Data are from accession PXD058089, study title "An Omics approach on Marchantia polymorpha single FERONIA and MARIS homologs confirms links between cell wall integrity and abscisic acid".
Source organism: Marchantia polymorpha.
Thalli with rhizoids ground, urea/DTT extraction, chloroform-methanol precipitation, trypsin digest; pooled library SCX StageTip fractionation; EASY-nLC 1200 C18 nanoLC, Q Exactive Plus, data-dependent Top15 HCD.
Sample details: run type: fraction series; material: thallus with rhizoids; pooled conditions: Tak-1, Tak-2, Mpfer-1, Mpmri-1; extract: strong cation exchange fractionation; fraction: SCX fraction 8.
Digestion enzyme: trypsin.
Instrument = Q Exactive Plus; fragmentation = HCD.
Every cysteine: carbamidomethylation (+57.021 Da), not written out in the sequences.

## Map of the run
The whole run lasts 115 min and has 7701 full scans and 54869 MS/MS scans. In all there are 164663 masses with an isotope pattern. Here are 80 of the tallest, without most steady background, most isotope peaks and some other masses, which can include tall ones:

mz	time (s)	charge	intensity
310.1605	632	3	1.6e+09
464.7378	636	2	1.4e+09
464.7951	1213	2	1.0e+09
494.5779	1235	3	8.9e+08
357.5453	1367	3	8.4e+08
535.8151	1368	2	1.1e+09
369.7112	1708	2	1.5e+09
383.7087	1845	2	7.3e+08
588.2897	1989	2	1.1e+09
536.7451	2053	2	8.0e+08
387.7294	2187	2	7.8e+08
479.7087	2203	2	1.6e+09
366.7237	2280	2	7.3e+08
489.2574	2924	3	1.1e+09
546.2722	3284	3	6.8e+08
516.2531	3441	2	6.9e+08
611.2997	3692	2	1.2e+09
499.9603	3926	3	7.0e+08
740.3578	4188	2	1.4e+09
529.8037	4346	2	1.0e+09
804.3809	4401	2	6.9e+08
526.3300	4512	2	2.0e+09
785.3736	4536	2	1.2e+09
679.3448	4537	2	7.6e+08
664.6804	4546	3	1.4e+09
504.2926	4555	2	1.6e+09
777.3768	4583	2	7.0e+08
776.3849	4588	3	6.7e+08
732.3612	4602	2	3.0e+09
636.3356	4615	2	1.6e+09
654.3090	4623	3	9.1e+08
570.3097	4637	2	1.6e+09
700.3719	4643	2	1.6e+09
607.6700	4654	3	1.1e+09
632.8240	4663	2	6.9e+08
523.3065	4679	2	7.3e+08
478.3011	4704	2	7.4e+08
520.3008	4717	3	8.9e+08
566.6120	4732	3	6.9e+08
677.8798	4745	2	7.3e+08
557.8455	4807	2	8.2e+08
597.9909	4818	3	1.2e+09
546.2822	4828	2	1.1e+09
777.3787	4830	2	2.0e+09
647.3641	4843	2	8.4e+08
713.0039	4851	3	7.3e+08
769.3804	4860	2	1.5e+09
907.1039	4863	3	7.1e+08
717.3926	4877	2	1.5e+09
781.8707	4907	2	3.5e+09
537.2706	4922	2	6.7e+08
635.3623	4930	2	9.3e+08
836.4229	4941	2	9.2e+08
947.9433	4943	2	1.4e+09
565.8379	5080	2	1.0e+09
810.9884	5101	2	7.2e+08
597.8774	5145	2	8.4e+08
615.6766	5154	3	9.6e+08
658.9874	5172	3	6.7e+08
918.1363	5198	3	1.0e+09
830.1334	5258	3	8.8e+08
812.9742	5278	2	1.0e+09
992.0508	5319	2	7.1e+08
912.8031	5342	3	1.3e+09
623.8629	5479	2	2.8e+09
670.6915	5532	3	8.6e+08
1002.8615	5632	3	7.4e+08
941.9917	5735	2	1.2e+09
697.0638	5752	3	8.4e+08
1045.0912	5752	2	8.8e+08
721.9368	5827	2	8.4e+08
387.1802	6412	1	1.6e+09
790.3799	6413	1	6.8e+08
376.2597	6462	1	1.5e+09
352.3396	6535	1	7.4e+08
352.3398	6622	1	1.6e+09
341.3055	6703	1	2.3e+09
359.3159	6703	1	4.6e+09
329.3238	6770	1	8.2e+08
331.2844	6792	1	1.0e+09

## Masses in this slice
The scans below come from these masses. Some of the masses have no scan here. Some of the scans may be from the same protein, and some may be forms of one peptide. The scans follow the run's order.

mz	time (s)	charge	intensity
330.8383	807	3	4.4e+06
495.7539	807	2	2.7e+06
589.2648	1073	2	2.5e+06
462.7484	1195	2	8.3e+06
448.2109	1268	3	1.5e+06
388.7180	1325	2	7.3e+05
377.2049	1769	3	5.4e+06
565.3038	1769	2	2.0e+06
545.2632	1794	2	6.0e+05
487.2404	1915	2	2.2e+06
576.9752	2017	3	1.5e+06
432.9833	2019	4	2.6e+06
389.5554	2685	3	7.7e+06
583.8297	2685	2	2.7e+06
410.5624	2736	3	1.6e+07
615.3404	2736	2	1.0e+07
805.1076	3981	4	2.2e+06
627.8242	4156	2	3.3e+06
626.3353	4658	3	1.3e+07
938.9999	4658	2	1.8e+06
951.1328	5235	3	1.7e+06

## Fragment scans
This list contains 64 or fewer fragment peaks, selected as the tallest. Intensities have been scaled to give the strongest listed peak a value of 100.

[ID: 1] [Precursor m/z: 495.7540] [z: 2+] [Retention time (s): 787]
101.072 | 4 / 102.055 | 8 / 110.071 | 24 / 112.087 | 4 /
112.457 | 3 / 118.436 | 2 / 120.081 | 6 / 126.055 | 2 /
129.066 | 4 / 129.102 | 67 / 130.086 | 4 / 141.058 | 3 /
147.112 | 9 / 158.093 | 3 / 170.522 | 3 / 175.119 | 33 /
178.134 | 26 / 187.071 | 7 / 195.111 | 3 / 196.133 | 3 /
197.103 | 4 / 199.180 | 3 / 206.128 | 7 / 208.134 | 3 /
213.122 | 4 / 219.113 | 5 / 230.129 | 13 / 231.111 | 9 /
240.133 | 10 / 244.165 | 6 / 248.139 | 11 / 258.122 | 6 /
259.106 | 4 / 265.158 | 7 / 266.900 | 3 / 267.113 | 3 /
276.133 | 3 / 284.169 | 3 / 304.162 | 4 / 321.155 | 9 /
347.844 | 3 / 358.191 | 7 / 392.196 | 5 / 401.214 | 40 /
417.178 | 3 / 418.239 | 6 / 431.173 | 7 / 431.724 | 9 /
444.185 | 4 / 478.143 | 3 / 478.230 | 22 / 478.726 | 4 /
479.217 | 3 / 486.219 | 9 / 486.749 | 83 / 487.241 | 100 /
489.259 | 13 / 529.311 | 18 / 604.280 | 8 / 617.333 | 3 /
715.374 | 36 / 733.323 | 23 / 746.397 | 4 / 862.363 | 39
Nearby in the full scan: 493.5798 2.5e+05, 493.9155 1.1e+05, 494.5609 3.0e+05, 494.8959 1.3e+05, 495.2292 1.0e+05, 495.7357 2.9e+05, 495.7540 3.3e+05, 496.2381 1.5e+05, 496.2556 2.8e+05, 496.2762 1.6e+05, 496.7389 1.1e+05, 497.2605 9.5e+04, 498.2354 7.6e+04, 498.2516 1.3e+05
Proposed peptide: QFGEKPER, very strong
Peak annotations:
  175.119 y1+
  304.162 y2+
  401.214 y3+
  529.311 y4+
  265.158 y4++
  715.374 y6+
  358.191 y6++
  431.724 y7++
  276.133 b2+
  158.093 y1-NH3+
  258.122 b2-H2O+
  259.106 b2-NH3+
  444.185 b4-H2O+
  101.072 a1+
  248.139 a2+
  486.749 precursor-H2O++
  487.241 precursor-NH3++
  187.071 internal GE
  102.055 immonium E
  112.087 immonium R-NH3
  120.081 immonium F
Probably co-isolated: KEEDQWR, charge 2, m/z 495.74; its peaks: y3+ 489.259, y4+ 604.280, y5+ 733.323, y6+ 862.363

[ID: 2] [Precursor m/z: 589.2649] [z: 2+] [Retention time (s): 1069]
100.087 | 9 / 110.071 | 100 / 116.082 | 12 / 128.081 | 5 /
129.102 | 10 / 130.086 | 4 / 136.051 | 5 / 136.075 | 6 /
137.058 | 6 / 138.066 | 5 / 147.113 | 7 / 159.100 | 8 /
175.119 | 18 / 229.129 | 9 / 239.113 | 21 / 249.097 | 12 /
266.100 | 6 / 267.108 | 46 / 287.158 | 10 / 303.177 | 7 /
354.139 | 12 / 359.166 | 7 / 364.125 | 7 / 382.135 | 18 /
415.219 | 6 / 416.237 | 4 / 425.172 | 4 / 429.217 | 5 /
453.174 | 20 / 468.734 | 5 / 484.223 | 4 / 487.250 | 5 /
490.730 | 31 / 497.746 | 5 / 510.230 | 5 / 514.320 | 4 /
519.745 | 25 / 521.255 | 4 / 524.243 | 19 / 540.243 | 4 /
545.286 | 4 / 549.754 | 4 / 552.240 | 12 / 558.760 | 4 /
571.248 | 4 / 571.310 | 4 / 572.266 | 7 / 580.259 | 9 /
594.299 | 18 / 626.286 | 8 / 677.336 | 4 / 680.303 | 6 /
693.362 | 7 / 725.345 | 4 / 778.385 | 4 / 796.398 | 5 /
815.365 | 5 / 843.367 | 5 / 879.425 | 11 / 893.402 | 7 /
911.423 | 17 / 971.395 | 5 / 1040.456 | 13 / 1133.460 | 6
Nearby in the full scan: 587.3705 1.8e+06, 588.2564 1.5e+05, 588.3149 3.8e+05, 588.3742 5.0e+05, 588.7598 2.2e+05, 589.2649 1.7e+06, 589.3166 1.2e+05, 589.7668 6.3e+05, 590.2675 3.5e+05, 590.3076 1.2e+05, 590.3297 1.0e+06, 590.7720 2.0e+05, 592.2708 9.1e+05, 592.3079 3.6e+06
Proposed peptide: no reliable match

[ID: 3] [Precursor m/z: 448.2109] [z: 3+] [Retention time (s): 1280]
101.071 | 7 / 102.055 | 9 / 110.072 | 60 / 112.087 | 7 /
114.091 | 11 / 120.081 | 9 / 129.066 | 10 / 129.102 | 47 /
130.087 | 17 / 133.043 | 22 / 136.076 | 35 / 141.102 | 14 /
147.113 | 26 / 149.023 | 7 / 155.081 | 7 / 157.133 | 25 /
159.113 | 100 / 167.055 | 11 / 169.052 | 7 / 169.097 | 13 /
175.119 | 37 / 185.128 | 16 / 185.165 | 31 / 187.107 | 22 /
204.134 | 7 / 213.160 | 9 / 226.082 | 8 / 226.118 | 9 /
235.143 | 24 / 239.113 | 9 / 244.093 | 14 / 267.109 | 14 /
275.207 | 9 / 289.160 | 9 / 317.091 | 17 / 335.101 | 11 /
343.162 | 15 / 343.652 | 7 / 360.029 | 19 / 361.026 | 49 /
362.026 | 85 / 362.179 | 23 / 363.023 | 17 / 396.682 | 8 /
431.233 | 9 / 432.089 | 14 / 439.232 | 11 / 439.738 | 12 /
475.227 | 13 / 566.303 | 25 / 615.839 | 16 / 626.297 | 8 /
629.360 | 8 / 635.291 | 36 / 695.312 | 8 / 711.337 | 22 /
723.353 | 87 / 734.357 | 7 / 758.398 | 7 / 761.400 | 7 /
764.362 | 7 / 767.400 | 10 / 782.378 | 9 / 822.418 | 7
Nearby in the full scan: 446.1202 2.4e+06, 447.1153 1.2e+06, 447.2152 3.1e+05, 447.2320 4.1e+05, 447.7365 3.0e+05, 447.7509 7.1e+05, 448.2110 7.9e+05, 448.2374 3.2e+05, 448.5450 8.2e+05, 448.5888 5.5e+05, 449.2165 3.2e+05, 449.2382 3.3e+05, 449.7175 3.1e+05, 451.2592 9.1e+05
Proposed peptide: SVSSCVPAENHR, strong
Peak annotations:
  175.119 y1+
  626.297 y5+
  723.353 y6+
  362.179 y6++
  822.418 y7+
  187.107 b2+
  169.097 b2-H2O+
  343.162 b4-H2O+
  159.113 a2+
  317.091 internal SSC-H2O
  335.101 internal SSC
  102.055 immonium E
  110.072 immonium H
  112.087 immonium R-NH3
  133.043 immonium C(cam)

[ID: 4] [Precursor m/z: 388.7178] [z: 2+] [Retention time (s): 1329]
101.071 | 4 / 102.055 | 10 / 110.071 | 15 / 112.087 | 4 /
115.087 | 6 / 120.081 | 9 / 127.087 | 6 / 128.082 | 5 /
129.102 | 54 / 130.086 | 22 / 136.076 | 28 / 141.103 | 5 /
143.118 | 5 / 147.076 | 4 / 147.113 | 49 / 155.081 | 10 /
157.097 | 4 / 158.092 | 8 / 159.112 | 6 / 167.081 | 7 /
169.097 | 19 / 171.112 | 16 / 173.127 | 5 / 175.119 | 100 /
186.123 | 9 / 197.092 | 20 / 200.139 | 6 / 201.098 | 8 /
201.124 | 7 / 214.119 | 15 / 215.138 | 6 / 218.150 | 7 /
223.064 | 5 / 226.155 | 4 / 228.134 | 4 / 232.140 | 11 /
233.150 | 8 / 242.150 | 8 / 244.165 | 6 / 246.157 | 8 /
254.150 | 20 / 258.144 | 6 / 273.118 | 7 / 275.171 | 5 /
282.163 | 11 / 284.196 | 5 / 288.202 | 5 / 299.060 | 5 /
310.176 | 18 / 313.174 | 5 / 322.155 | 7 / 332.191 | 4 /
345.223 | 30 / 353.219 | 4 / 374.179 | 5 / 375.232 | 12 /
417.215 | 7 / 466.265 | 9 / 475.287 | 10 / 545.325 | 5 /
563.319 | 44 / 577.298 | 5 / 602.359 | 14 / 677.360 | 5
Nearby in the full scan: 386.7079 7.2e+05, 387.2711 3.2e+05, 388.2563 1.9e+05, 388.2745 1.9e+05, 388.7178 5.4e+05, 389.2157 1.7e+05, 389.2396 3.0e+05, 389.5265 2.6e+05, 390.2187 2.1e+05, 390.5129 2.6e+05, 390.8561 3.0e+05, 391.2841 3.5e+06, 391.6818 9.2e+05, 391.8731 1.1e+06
Proposed peptide: not identified

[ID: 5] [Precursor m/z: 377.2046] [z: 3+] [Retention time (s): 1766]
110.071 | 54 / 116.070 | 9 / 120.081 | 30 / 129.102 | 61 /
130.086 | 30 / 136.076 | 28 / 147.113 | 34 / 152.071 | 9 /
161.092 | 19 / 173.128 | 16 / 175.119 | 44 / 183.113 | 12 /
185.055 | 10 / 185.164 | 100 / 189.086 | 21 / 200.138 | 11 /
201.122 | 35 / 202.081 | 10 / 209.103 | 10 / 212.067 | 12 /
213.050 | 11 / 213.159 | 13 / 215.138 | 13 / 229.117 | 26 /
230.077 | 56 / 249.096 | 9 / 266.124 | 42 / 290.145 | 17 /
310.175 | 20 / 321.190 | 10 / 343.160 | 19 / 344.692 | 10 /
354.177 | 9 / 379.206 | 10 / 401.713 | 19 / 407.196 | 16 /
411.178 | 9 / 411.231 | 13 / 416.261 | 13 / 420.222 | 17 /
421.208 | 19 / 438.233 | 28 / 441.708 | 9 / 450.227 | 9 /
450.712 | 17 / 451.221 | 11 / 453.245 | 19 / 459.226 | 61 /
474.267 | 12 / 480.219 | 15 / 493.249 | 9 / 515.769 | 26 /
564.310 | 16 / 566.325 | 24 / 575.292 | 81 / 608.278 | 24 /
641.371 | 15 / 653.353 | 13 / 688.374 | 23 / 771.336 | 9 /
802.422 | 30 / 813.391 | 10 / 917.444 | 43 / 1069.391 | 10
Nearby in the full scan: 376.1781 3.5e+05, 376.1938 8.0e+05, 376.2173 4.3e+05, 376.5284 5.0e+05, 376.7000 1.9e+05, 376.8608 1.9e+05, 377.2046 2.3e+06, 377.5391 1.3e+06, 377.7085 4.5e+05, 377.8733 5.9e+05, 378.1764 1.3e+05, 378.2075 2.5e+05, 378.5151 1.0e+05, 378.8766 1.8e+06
Proposed peptide: VIDNIHQYK, very strong
Peak annotations:
  147.113 y1+
  310.175 y2+
  438.233 y3+
  575.292 y4+
  688.374 y5+
  344.692 y5++
  802.422 y6+
  401.713 y6++
  917.444 y7+
  459.226 y7++
  515.769 y8++
  213.159 b2+
  129.102 y1-H2O+
  130.086 y1-NH3+
  420.222 y3-H2O+
  421.208 y3-NH3+
  450.712 y7-NH3++
  185.164 a2+
  201.122 internal ID-CO
  202.081 internal DN-CO
  229.117 internal ID
  230.077 internal DN
  266.124 internal HQ
  343.160 internal IDN
  379.206 internal IHQ
  480.219 internal DNIH
  493.249 internal NIHQ
  110.071 immonium H
  136.076 immonium Y

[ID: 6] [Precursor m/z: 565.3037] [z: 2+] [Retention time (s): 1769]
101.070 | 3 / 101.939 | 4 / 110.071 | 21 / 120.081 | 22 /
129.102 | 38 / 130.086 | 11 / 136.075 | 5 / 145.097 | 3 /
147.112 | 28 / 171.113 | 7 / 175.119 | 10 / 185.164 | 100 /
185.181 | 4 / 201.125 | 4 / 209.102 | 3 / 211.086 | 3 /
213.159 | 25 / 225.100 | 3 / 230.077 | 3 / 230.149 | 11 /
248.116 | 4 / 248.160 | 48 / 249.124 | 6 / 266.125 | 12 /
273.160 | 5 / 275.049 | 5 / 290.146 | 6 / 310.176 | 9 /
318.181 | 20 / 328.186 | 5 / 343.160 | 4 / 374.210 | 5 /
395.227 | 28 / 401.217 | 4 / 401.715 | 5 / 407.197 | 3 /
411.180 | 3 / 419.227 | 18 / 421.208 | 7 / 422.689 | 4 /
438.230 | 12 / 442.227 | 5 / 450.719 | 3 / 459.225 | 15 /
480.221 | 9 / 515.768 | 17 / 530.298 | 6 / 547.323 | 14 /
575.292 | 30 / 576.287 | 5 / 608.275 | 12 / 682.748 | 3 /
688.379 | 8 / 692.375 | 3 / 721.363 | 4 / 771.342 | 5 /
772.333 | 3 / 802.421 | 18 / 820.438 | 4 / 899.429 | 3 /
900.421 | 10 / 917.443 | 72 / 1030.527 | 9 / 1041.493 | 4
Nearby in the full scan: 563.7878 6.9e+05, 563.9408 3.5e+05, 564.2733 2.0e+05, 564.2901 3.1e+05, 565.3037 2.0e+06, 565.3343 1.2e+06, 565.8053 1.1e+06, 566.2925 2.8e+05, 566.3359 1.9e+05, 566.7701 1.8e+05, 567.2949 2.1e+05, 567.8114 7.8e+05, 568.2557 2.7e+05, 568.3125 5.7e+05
Same neutral mass as scan 5, in a different charge state and at about the same time. Recurring here: that scan's y3+, y4+, y5+, y6+, y6++, y7+, y7++ and y8++.
Proposed peptide: VIDNIHQYK, very strong
Peak annotations:
  147.112 y1+
  310.176 y2+
  438.230 y3+
  575.292 y4+
  688.379 y5+
  802.421 y6+
  401.715 y6++
  917.443 y7+
  459.225 y7++
  1030.527 y8+
  515.768 y8++
  213.159 b2+
  328.186 b3+
  442.227 b4+
  692.375 b6+
  820.438 b7+
  129.102 y1-H2O+
  130.086 y1-NH3+
  421.208 y3-NH3+
  899.429 y7-H2O+
  900.421 y7-NH3+
  450.719 y7-NH3++
  185.164 a2+
  230.077 internal DN
  266.125 internal HQ
  343.160 internal IDN
  480.221 internal DNIH
  101.070 immonium Q
  110.071 immonium H
  136.075 immonium Y

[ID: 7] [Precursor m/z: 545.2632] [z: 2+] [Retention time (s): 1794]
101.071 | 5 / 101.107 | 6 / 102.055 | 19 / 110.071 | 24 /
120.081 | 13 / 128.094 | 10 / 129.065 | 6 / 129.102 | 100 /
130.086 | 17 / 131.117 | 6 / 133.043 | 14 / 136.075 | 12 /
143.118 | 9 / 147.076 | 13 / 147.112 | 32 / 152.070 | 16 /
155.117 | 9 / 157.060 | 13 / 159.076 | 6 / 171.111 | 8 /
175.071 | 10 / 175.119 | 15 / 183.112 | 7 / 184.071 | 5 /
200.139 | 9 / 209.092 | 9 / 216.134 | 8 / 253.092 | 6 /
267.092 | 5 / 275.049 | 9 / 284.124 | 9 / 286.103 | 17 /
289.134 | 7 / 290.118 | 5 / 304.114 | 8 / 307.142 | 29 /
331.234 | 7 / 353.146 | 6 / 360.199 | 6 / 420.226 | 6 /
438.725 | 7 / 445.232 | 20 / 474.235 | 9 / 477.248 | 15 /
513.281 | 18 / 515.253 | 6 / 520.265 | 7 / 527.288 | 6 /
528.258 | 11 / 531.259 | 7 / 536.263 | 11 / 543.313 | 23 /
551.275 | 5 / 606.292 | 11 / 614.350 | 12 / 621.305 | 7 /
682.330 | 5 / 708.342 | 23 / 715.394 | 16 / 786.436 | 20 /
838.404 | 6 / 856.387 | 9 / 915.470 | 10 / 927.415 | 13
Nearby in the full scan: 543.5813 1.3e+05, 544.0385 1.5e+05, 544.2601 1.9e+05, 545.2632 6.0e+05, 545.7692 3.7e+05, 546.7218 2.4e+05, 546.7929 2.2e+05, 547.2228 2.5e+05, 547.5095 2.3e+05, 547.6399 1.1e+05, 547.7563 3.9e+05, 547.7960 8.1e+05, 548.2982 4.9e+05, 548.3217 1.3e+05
Proposed peptide: unassigned

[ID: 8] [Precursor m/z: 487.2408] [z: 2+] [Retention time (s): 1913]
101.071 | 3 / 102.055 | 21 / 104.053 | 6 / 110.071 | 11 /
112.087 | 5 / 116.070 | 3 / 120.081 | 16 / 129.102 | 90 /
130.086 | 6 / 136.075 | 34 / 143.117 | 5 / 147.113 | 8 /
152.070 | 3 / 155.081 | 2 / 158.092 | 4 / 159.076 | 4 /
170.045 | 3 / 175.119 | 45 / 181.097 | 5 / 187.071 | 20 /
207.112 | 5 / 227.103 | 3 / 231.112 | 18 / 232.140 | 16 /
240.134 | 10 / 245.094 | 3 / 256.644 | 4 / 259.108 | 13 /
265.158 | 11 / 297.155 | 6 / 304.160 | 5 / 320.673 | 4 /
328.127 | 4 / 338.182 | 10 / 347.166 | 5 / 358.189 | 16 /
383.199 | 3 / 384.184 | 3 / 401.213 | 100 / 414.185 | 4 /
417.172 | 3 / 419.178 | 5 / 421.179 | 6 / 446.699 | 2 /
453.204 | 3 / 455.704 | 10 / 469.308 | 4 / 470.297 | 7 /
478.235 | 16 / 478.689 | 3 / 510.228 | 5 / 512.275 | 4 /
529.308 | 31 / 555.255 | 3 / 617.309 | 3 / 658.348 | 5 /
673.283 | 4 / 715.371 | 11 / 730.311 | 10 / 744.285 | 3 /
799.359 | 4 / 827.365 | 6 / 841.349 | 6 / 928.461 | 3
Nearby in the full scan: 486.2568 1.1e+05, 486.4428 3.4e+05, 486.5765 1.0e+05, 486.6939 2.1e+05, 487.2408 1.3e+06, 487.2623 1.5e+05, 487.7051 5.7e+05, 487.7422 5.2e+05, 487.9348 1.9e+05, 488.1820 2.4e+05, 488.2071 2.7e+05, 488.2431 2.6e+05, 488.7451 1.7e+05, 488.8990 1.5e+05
Relative to scan 1, this peptide measures about 17.03 Da lighter. Shared peaks include that scan's y1+, y2+, y3+, y4+, y4++, y6+ and y6++. Moved by the same mass: that scan's b2+ to 259.108.
Proposed peptide: (-17.03)-QFGEKPER, very strong
Peak annotations:
  175.119 y1+
  304.160 y2+
  401.213 y3+
  529.308 y4+
  265.158 y4++
  658.348 y5+
  715.371 y6+
  358.189 y6++
  259.108 b2+
  799.359 b7+
  158.092 y1-NH3+
  383.199 y3-H2O+
  384.184 y3-NH3+
  256.644 y4-NH3++
  320.673 y5-H2O++
  555.255 b5-H2O+
  231.112 a2+
  478.235 precursor-H2O++
  159.076 internal GE-CO
  187.071 internal GE
  227.103 internal PE
  101.071 immonium Q
  102.055 immonium E
  112.087 immonium R-NH3
  120.081 immonium F
Probably co-isolated: M(+15.99)PGYYDGR, charge 2, m/z 487.70; its peaks: y2+ 232.140, b2+ 245.094, y3+ 347.166, y4+ 510.228, y6+ 730.311, y7+ 827.365

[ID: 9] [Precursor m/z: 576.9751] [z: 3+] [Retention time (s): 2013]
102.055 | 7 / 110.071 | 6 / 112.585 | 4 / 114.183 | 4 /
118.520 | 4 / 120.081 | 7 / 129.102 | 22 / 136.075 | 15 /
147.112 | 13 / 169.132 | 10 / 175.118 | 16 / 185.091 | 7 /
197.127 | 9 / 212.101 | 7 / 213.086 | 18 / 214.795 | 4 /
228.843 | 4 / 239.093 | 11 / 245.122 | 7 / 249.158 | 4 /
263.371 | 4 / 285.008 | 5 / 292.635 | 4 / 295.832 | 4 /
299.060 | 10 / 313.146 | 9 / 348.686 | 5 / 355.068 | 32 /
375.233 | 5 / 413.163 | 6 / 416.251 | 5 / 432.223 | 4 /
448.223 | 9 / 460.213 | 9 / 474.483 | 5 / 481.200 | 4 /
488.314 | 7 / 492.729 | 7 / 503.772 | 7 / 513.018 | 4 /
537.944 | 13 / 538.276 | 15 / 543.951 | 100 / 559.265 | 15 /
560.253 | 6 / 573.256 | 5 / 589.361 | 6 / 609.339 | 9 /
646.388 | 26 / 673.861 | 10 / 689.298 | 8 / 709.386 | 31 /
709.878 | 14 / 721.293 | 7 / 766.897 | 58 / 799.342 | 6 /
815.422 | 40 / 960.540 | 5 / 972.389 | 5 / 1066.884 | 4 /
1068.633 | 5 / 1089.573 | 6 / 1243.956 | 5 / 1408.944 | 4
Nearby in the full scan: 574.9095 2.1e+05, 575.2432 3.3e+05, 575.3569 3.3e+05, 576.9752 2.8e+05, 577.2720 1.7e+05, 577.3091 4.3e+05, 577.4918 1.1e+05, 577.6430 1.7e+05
Proposed peptide: VPDAEKEEGKGTLTVR, very strong
Peak annotations:
  175.118 y1+
  375.233 y3+
  488.314 y4+
  589.361 y5+
  646.388 y6+
  416.251 y8++
  960.540 y9+
  1089.573 y10+
  609.339 y11++
  673.861 y12++
  709.386 y13++
  766.897 y14++
  815.422 y15++
  543.951 y15+++
  197.127 b2+
  169.132 a2+
  413.163 internal PDAE
  102.055 immonium E

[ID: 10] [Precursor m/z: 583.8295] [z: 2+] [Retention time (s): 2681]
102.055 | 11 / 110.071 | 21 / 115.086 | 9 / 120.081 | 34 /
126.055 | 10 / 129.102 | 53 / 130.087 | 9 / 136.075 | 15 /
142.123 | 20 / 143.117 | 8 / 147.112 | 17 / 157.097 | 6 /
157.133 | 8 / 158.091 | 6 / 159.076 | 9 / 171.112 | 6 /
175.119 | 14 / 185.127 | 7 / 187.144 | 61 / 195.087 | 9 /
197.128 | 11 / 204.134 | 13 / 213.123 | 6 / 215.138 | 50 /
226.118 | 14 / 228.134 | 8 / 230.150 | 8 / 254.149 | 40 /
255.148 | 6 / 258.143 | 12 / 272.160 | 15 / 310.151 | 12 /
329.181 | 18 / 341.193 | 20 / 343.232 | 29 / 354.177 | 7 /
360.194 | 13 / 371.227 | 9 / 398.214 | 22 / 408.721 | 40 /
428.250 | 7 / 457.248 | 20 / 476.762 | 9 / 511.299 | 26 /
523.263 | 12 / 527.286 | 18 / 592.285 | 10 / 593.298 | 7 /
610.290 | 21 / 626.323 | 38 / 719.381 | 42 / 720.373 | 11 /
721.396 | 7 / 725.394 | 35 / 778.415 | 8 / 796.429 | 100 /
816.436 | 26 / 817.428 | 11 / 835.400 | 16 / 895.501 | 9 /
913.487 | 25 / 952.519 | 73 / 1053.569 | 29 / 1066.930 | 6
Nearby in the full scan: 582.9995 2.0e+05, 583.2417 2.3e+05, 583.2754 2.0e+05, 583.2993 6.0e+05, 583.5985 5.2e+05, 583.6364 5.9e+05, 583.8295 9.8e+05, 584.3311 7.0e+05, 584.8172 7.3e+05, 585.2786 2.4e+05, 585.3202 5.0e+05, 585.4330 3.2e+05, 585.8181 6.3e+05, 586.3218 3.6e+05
Proposed peptide: ITGVAVDIGHGK, very strong
Peak annotations:
  147.112 y1+
  204.134 y2+
  341.193 y3+
  398.214 y4+
  511.299 y5+
  626.323 y6+
  725.394 y7+
  796.429 y8+
  895.501 y9+
  952.519 y10+
  476.762 y10++
  1053.569 y11+
  527.286 y11++
  215.138 b2+
  272.160 b3+
  371.227 b4+
  129.102 y1-H2O+
  130.087 y1-NH3+
  778.415 y8-H2O+
  197.128 b2-H2O+
  254.149 b3-H2O+
  187.144 a2+
  343.232 a4+
  143.117 internal VA-CO
  157.097 internal GV
  159.076 internal TG
  171.112 internal VA
  195.087 internal GH
  228.134 internal GVA
  258.143 internal TGV
  329.181 internal TGVA
  110.071 immonium H
Probably co-isolated: TAHVNSPQPPPVAYNR, charge 3, m/z 583.30; its peaks: y1+ 175.119, b3+ 310.151, b5+ 523.263, b6+ 610.290, y6+ 719.381, y7+ 816.436, b8+ 835.400, y8+ 913.487

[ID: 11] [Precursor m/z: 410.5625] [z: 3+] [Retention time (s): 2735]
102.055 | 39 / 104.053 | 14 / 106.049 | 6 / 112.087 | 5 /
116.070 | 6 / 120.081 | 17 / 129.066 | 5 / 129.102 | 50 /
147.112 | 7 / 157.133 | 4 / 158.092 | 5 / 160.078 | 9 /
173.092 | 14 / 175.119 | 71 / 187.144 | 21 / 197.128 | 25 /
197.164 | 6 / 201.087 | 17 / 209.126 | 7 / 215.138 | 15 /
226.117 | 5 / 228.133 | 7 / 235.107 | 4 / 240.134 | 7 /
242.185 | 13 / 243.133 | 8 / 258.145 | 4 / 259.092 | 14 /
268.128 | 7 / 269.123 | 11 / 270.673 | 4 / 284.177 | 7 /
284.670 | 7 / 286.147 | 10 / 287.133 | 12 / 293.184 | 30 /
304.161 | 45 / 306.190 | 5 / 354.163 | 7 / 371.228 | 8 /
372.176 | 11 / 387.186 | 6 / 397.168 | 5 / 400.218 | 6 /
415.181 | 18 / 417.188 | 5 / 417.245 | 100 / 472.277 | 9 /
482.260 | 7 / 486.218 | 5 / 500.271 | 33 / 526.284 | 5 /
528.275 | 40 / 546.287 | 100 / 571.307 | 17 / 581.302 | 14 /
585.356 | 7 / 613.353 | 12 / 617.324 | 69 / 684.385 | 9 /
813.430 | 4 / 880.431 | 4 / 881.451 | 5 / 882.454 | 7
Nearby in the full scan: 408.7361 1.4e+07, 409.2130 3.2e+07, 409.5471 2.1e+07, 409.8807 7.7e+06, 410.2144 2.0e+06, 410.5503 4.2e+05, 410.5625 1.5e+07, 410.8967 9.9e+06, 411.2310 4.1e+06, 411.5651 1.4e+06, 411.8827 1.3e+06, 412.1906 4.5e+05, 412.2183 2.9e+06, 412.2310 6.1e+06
Proposed peptide: LKEEIAEIER, very strong
Peak annotations:
  175.119 y1+
  304.161 y2+
  417.245 y3+
  209.126 y3++
  546.287 y4+
  617.324 y5+
  242.185 b2+
  371.228 b3+
  500.271 b4+
  613.353 b5+
  684.385 b6+
  813.430 b7+
  158.092 y1-NH3+
  286.147 y2-H2O+
  287.133 y2-NH3+
  400.218 y3-NH3+
  528.275 y4-H2O+
  482.260 b4-H2O+
  472.277 a4+
  585.356 a5+
  173.092 internal AE-CO
  201.087 internal AE
  215.138 internal EI-CO
  240.134 internal KE-H2O
  243.133 internal EI
  258.145 internal KE
  259.092 internal EE
  354.163 internal EEI-H2O
  372.176 internal EEI
  387.186 internal KEE
  102.055 immonium E
  112.087 immonium R-NH3

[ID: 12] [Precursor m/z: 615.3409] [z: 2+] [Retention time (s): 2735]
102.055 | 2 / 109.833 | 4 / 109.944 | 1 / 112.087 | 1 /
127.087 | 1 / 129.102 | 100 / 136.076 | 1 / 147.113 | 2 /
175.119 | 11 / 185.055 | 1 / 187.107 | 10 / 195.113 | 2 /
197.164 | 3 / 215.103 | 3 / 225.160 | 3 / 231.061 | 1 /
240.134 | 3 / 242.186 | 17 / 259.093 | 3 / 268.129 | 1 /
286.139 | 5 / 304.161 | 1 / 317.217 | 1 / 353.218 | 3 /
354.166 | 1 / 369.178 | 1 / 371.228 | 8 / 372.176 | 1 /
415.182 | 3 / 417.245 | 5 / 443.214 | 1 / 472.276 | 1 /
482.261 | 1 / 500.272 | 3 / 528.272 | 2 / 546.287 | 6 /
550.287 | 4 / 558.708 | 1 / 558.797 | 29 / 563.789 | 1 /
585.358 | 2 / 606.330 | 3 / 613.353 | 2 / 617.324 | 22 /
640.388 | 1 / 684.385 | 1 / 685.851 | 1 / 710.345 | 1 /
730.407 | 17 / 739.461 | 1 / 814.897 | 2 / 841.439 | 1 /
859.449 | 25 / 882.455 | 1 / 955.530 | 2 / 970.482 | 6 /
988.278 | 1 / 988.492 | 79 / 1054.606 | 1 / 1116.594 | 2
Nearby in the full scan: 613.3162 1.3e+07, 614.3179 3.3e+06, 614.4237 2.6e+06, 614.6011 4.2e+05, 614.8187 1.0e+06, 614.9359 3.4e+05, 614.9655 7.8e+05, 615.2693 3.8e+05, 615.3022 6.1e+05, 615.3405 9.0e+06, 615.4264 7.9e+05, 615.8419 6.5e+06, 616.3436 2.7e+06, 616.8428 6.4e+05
The same neutral mass as scan 11, at another charge and at about the same time. The peaks in common include that scan's b4+, b5+, b6+, y1+, y2+, y3+, y4+ and y5+.
Proposed peptide: LKEEIAEIER, very strong
Peak annotations:
  175.119 y1+
  304.161 y2+
  417.245 y3+
  546.287 y4+
  617.324 y5+
  730.407 y6+
  859.449 y7+
  988.492 y8+
  1116.594 y9+
  558.797 y9++
  242.186 b2+
  371.228 b3+
  500.272 b4+
  613.353 b5+
  684.385 b6+
  528.272 y4-H2O+
  841.439 y7-H2O+
  970.482 y8-H2O+
  550.287 y9-NH3++
  225.160 b2-NH3+
  353.218 b3-H2O+
  482.261 b4-H2O+
  472.276 a4+
  585.358 a5+
  606.330 precursor-H2O++
  259.093 internal EE
  354.166 internal EEI-H2O
  372.176 internal EEI
  443.214 internal EEIA
  102.055 immonium E
  112.087 immonium R-NH3

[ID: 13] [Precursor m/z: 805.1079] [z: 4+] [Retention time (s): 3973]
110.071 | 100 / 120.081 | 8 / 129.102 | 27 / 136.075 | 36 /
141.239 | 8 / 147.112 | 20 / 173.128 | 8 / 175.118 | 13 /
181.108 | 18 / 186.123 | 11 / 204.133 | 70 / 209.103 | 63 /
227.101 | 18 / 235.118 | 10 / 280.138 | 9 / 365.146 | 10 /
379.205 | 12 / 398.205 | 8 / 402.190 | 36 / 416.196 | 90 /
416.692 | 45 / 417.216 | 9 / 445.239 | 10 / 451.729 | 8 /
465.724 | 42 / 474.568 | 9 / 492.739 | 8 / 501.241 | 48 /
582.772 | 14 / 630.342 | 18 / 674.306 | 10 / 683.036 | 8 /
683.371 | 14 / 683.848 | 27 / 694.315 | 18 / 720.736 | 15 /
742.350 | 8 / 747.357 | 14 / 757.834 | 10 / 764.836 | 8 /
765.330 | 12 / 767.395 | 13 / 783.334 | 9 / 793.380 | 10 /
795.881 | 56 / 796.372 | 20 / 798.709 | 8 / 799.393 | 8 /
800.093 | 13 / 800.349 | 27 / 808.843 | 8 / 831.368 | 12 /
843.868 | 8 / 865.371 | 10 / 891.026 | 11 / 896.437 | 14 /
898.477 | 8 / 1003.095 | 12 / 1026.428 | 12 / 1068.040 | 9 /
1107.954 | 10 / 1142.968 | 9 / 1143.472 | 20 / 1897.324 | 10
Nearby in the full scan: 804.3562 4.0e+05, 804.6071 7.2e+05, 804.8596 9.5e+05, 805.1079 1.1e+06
Proposed peptide: HAAVAEDHVAYSN(+0.98)YAEDCDTVEHTLPDGK via the M+2 peak, strong
Peak annotations:
  147.112 y1+
  204.133 y2+
  630.342 y6+
  767.395 y7+
  896.437 y8+
  843.868 y15++
  1026.428 y18++
  1107.954 y19++
  1143.472 y20++
  1003.095 y27+++
  209.103 b2+
  280.138 b3+
  379.205 b4+
  694.315 b7+
  831.368 b8+
  465.724 b9++
  501.241 b10++
  582.772 b11++
  765.330 b14++
  865.371 b16++
  129.102 y1-H2O+
  186.123 y2-H2O+
  398.205 y4-H2O+
  181.108 a2+
  800.093 precursor-H2O++++
  800.349 precursor-NH3++++
  110.071 immonium H
  136.075 immonium Y

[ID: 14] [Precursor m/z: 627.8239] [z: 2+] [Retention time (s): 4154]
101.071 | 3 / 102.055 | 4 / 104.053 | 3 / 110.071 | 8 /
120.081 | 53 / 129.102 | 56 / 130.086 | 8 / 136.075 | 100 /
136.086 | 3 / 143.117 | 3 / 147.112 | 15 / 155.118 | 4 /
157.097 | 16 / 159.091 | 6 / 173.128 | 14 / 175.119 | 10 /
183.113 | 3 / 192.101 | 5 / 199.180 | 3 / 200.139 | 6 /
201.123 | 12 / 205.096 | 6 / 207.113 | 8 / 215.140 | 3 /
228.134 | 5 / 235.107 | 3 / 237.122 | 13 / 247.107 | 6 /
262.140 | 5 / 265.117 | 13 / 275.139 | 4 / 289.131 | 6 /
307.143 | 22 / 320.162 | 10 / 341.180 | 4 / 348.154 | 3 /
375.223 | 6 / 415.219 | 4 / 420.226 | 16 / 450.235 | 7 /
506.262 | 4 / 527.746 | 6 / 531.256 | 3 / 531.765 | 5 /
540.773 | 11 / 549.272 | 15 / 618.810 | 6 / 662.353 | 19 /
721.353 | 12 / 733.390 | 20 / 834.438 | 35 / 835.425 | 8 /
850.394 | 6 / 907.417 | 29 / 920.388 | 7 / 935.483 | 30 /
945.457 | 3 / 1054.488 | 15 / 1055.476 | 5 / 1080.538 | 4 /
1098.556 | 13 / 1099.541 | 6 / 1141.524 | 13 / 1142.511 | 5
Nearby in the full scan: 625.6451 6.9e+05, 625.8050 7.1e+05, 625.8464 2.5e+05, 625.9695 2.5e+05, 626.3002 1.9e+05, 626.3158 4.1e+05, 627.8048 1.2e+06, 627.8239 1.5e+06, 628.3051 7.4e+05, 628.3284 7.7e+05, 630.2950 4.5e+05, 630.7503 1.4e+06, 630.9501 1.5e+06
Proposed peptide: GVYTTALELCK, very strong
Peak annotations:
  147.112 y1+
  307.143 y2+
  420.226 y3+
  549.272 y4+
  662.353 y5+
  733.390 y6+
  834.438 y7+
  935.483 y8+
  1098.556 y9+
  157.097 b2+
  320.162 b3+
  835.425 b8+
  130.086 y1-NH3+
  289.131 y2-H2O+
  531.256 y4-H2O+
  1080.538 y9-H2O+
  540.773 y9-H2O++
  129.102 a2+
  237.122 internal YT-CO
  247.107 internal YT-H2O
  265.117 internal YT
  415.219 internal TALE
  102.055 immonium E
  136.075 immonium Y
Probably co-isolated: LSFGESQMLDK, charge 2, m/z 627.80; its peaks: b2+ 201.123, y2+ 262.140, y3+ 375.223, y4+ 506.262, y6+ 721.353, y7+ 850.394, y8+ 907.417, y9+ 1054.488, y10+ 1141.524

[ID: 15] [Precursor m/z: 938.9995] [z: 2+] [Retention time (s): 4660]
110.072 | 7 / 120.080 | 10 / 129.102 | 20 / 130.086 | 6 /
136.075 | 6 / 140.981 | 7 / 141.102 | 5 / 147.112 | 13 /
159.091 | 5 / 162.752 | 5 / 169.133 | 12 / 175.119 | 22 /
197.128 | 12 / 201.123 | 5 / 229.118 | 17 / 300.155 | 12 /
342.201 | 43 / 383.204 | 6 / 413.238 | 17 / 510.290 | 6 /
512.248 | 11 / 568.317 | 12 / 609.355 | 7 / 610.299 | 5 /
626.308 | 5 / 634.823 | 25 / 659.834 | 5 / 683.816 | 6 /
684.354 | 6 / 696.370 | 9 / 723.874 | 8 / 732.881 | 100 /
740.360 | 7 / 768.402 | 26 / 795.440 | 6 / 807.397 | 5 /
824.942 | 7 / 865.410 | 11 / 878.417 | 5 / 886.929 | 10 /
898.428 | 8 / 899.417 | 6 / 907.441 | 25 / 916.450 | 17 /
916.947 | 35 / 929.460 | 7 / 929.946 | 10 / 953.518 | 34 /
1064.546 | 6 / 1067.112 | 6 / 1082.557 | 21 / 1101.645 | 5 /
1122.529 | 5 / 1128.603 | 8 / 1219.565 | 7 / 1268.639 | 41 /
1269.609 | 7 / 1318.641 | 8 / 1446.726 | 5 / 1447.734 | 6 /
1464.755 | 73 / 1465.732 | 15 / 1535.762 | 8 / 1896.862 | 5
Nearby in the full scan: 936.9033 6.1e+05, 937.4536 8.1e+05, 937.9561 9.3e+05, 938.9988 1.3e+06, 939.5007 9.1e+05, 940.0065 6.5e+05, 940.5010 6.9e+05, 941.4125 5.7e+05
Proposed peptide: IDIAPVWEGTVQHNAVK, very strong
Peak annotations:
  147.112 y1+
  568.317 y5+
  696.370 y6+
  953.518 y9+
  1268.639 y11+
  634.823 y11++
  684.354 y12++
  1464.755 y13+
  732.881 y13++
  768.402 y14++
  824.942 y15++
  229.118 b2+
  342.201 b3+
  413.238 b4+
  510.290 b5+
  609.355 b6+
  795.440 b7+
  1082.557 b10+
  1446.726 b13+
  723.874 b13++
  129.102 y1-H2O+
  130.086 y1-NH3+
  626.308 y11-NH3++
  1447.734 y13-NH3+
  1064.546 b10-H2O+
  807.397 b15-H2O++
  201.123 a2+
  169.133 internal PV-CO
  197.128 internal PV
  300.155 internal DIA
  383.204 internal PVW
  512.248 internal PVWE
  110.072 immonium H
  159.091 immonium W

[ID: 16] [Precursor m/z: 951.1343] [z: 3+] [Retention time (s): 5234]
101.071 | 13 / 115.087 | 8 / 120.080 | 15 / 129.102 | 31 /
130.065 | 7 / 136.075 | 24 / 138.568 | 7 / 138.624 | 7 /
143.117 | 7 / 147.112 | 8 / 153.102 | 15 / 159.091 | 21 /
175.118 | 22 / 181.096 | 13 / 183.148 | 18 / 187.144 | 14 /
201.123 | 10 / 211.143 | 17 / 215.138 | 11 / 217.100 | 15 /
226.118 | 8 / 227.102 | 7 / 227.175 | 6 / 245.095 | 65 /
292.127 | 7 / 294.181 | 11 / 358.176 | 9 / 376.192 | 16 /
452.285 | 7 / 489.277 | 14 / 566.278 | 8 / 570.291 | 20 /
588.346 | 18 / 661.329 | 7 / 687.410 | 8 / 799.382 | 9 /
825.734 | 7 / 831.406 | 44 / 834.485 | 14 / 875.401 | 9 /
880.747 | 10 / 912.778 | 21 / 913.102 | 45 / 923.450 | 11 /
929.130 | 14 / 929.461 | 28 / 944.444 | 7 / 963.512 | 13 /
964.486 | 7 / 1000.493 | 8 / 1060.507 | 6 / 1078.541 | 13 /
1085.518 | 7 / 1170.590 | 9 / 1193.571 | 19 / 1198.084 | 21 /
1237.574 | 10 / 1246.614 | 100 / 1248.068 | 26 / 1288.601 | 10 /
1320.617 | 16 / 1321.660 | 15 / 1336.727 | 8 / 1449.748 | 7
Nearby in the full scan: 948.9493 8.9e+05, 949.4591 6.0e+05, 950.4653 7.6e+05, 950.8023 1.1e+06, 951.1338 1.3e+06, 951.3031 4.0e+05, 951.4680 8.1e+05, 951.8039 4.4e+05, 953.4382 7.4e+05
Proposed peptide: IPM(+15.99)PPELEYQWQKDDEFVVLSNR via the M+2 peak, very strong
Peak annotations:
  175.118 y1+
  376.192 y3+
  489.277 y4+
  588.346 y5+
  687.410 y6+
  834.485 y7+
  963.512 y8+
  1078.541 y9+
  1193.571 y10+
  1321.660 y11+
  661.329 y11++
  1449.748 y12+
  1198.084 y19++
  1246.614 y20++
  831.406 y20+++
  211.143 b2+
  358.176 b3+
  923.450 b8+
  1237.574 b20++
  294.181 b3-CH4SO+
  183.148 a2+
  929.130 precursor-CH4SO+++
  944.444 precursor-H2O+++
  201.123 internal LS
  217.100 internal PM(+15.99)-CO
  227.102 internal PE
  245.095 internal PM(+15.99)
  292.127 internal YQ
  566.278 internal PPELE
  101.071 immonium Q
  120.080 immonium F
  136.075 immonium Y
  159.091 immonium W
  929.461 precursor-CH4SO+++ iso1

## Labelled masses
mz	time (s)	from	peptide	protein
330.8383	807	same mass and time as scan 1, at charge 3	QFGEKPER	Protein TIC 100 (A0A176VGH9)
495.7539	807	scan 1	QFGEKPER	Protein TIC 100 (A0A176VGH9)
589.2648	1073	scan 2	unassigned	-
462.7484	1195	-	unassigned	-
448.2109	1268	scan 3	SVSSCVPAENHR	Actin-related protein 7 (A0A176W8G5)
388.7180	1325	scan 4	unassigned	-
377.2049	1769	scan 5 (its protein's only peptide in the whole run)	VIDNIHQYK	HMA domain-containing protein (A0A176W9P5) (rests on one peptide)
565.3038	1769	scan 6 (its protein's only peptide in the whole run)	VIDNIHQYK	HMA domain-containing protein (A0A176W9P5) (rests on one peptide)
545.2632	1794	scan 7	unassigned	-
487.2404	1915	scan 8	(-17.03)-QFGEKPER	Protein TIC 100 (A0A176VGH9)
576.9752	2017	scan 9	VPDAEKEEGKGTLTVR	Protein TIC 100 (A0A176VGH9)
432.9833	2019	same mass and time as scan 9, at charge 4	VPDAEKEEGKGTLTVR	Protein TIC 100 (A0A176VGH9)
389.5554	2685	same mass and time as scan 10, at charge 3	ITGVAVDIGHGK	Actin-related protein 7 (A0A176W8G5)
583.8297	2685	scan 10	ITGVAVDIGHGK	Actin-related protein 7 (A0A176W8G5)
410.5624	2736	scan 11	LKEEIAEIER	Protein TIC 100 (A0A176VGH9)
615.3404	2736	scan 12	LKEEIAEIER	Protein TIC 100 (A0A176VGH9)
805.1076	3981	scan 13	HAAVAEDHVAYSN(+0.98)YAEDCDTVEHTLPDGK via the M+2 peak	Actin-related protein 7 (A0A176W8G5)
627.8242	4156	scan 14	GVYTTALELCK	Protein TIC 100 (A0A176VGH9)
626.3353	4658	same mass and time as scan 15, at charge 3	IDIAPVWEGTVQHNAVK	Actin-related protein 7 (A0A176W8G5)
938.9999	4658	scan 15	IDIAPVWEGTVQHNAVK	Actin-related protein 7 (A0A176W8G5)
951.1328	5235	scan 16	IPM(+15.99)PPELEYQWQKDDEFVVLSNR via the M+2 peak	Protein TIC 100 (A0A176VGH9)

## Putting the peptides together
- Scans 1, 8, 9, 11, 12, 14 and 16: 5 peptides of Protein TIC 100 (AXG93_4273s1270, A0A176VGH9). These scans cover residues 40-55, 241-251, 335-342, 478-500 and 607-616 of its 908 residues.
- Scans 3, 10, 13 and 15: 4 peptides of Actin-related protein 7 (AXG93_2255s1340, A0A176W8G5). These scans cover residues 135-163, 201-229 and 264-275 of its 378 residues.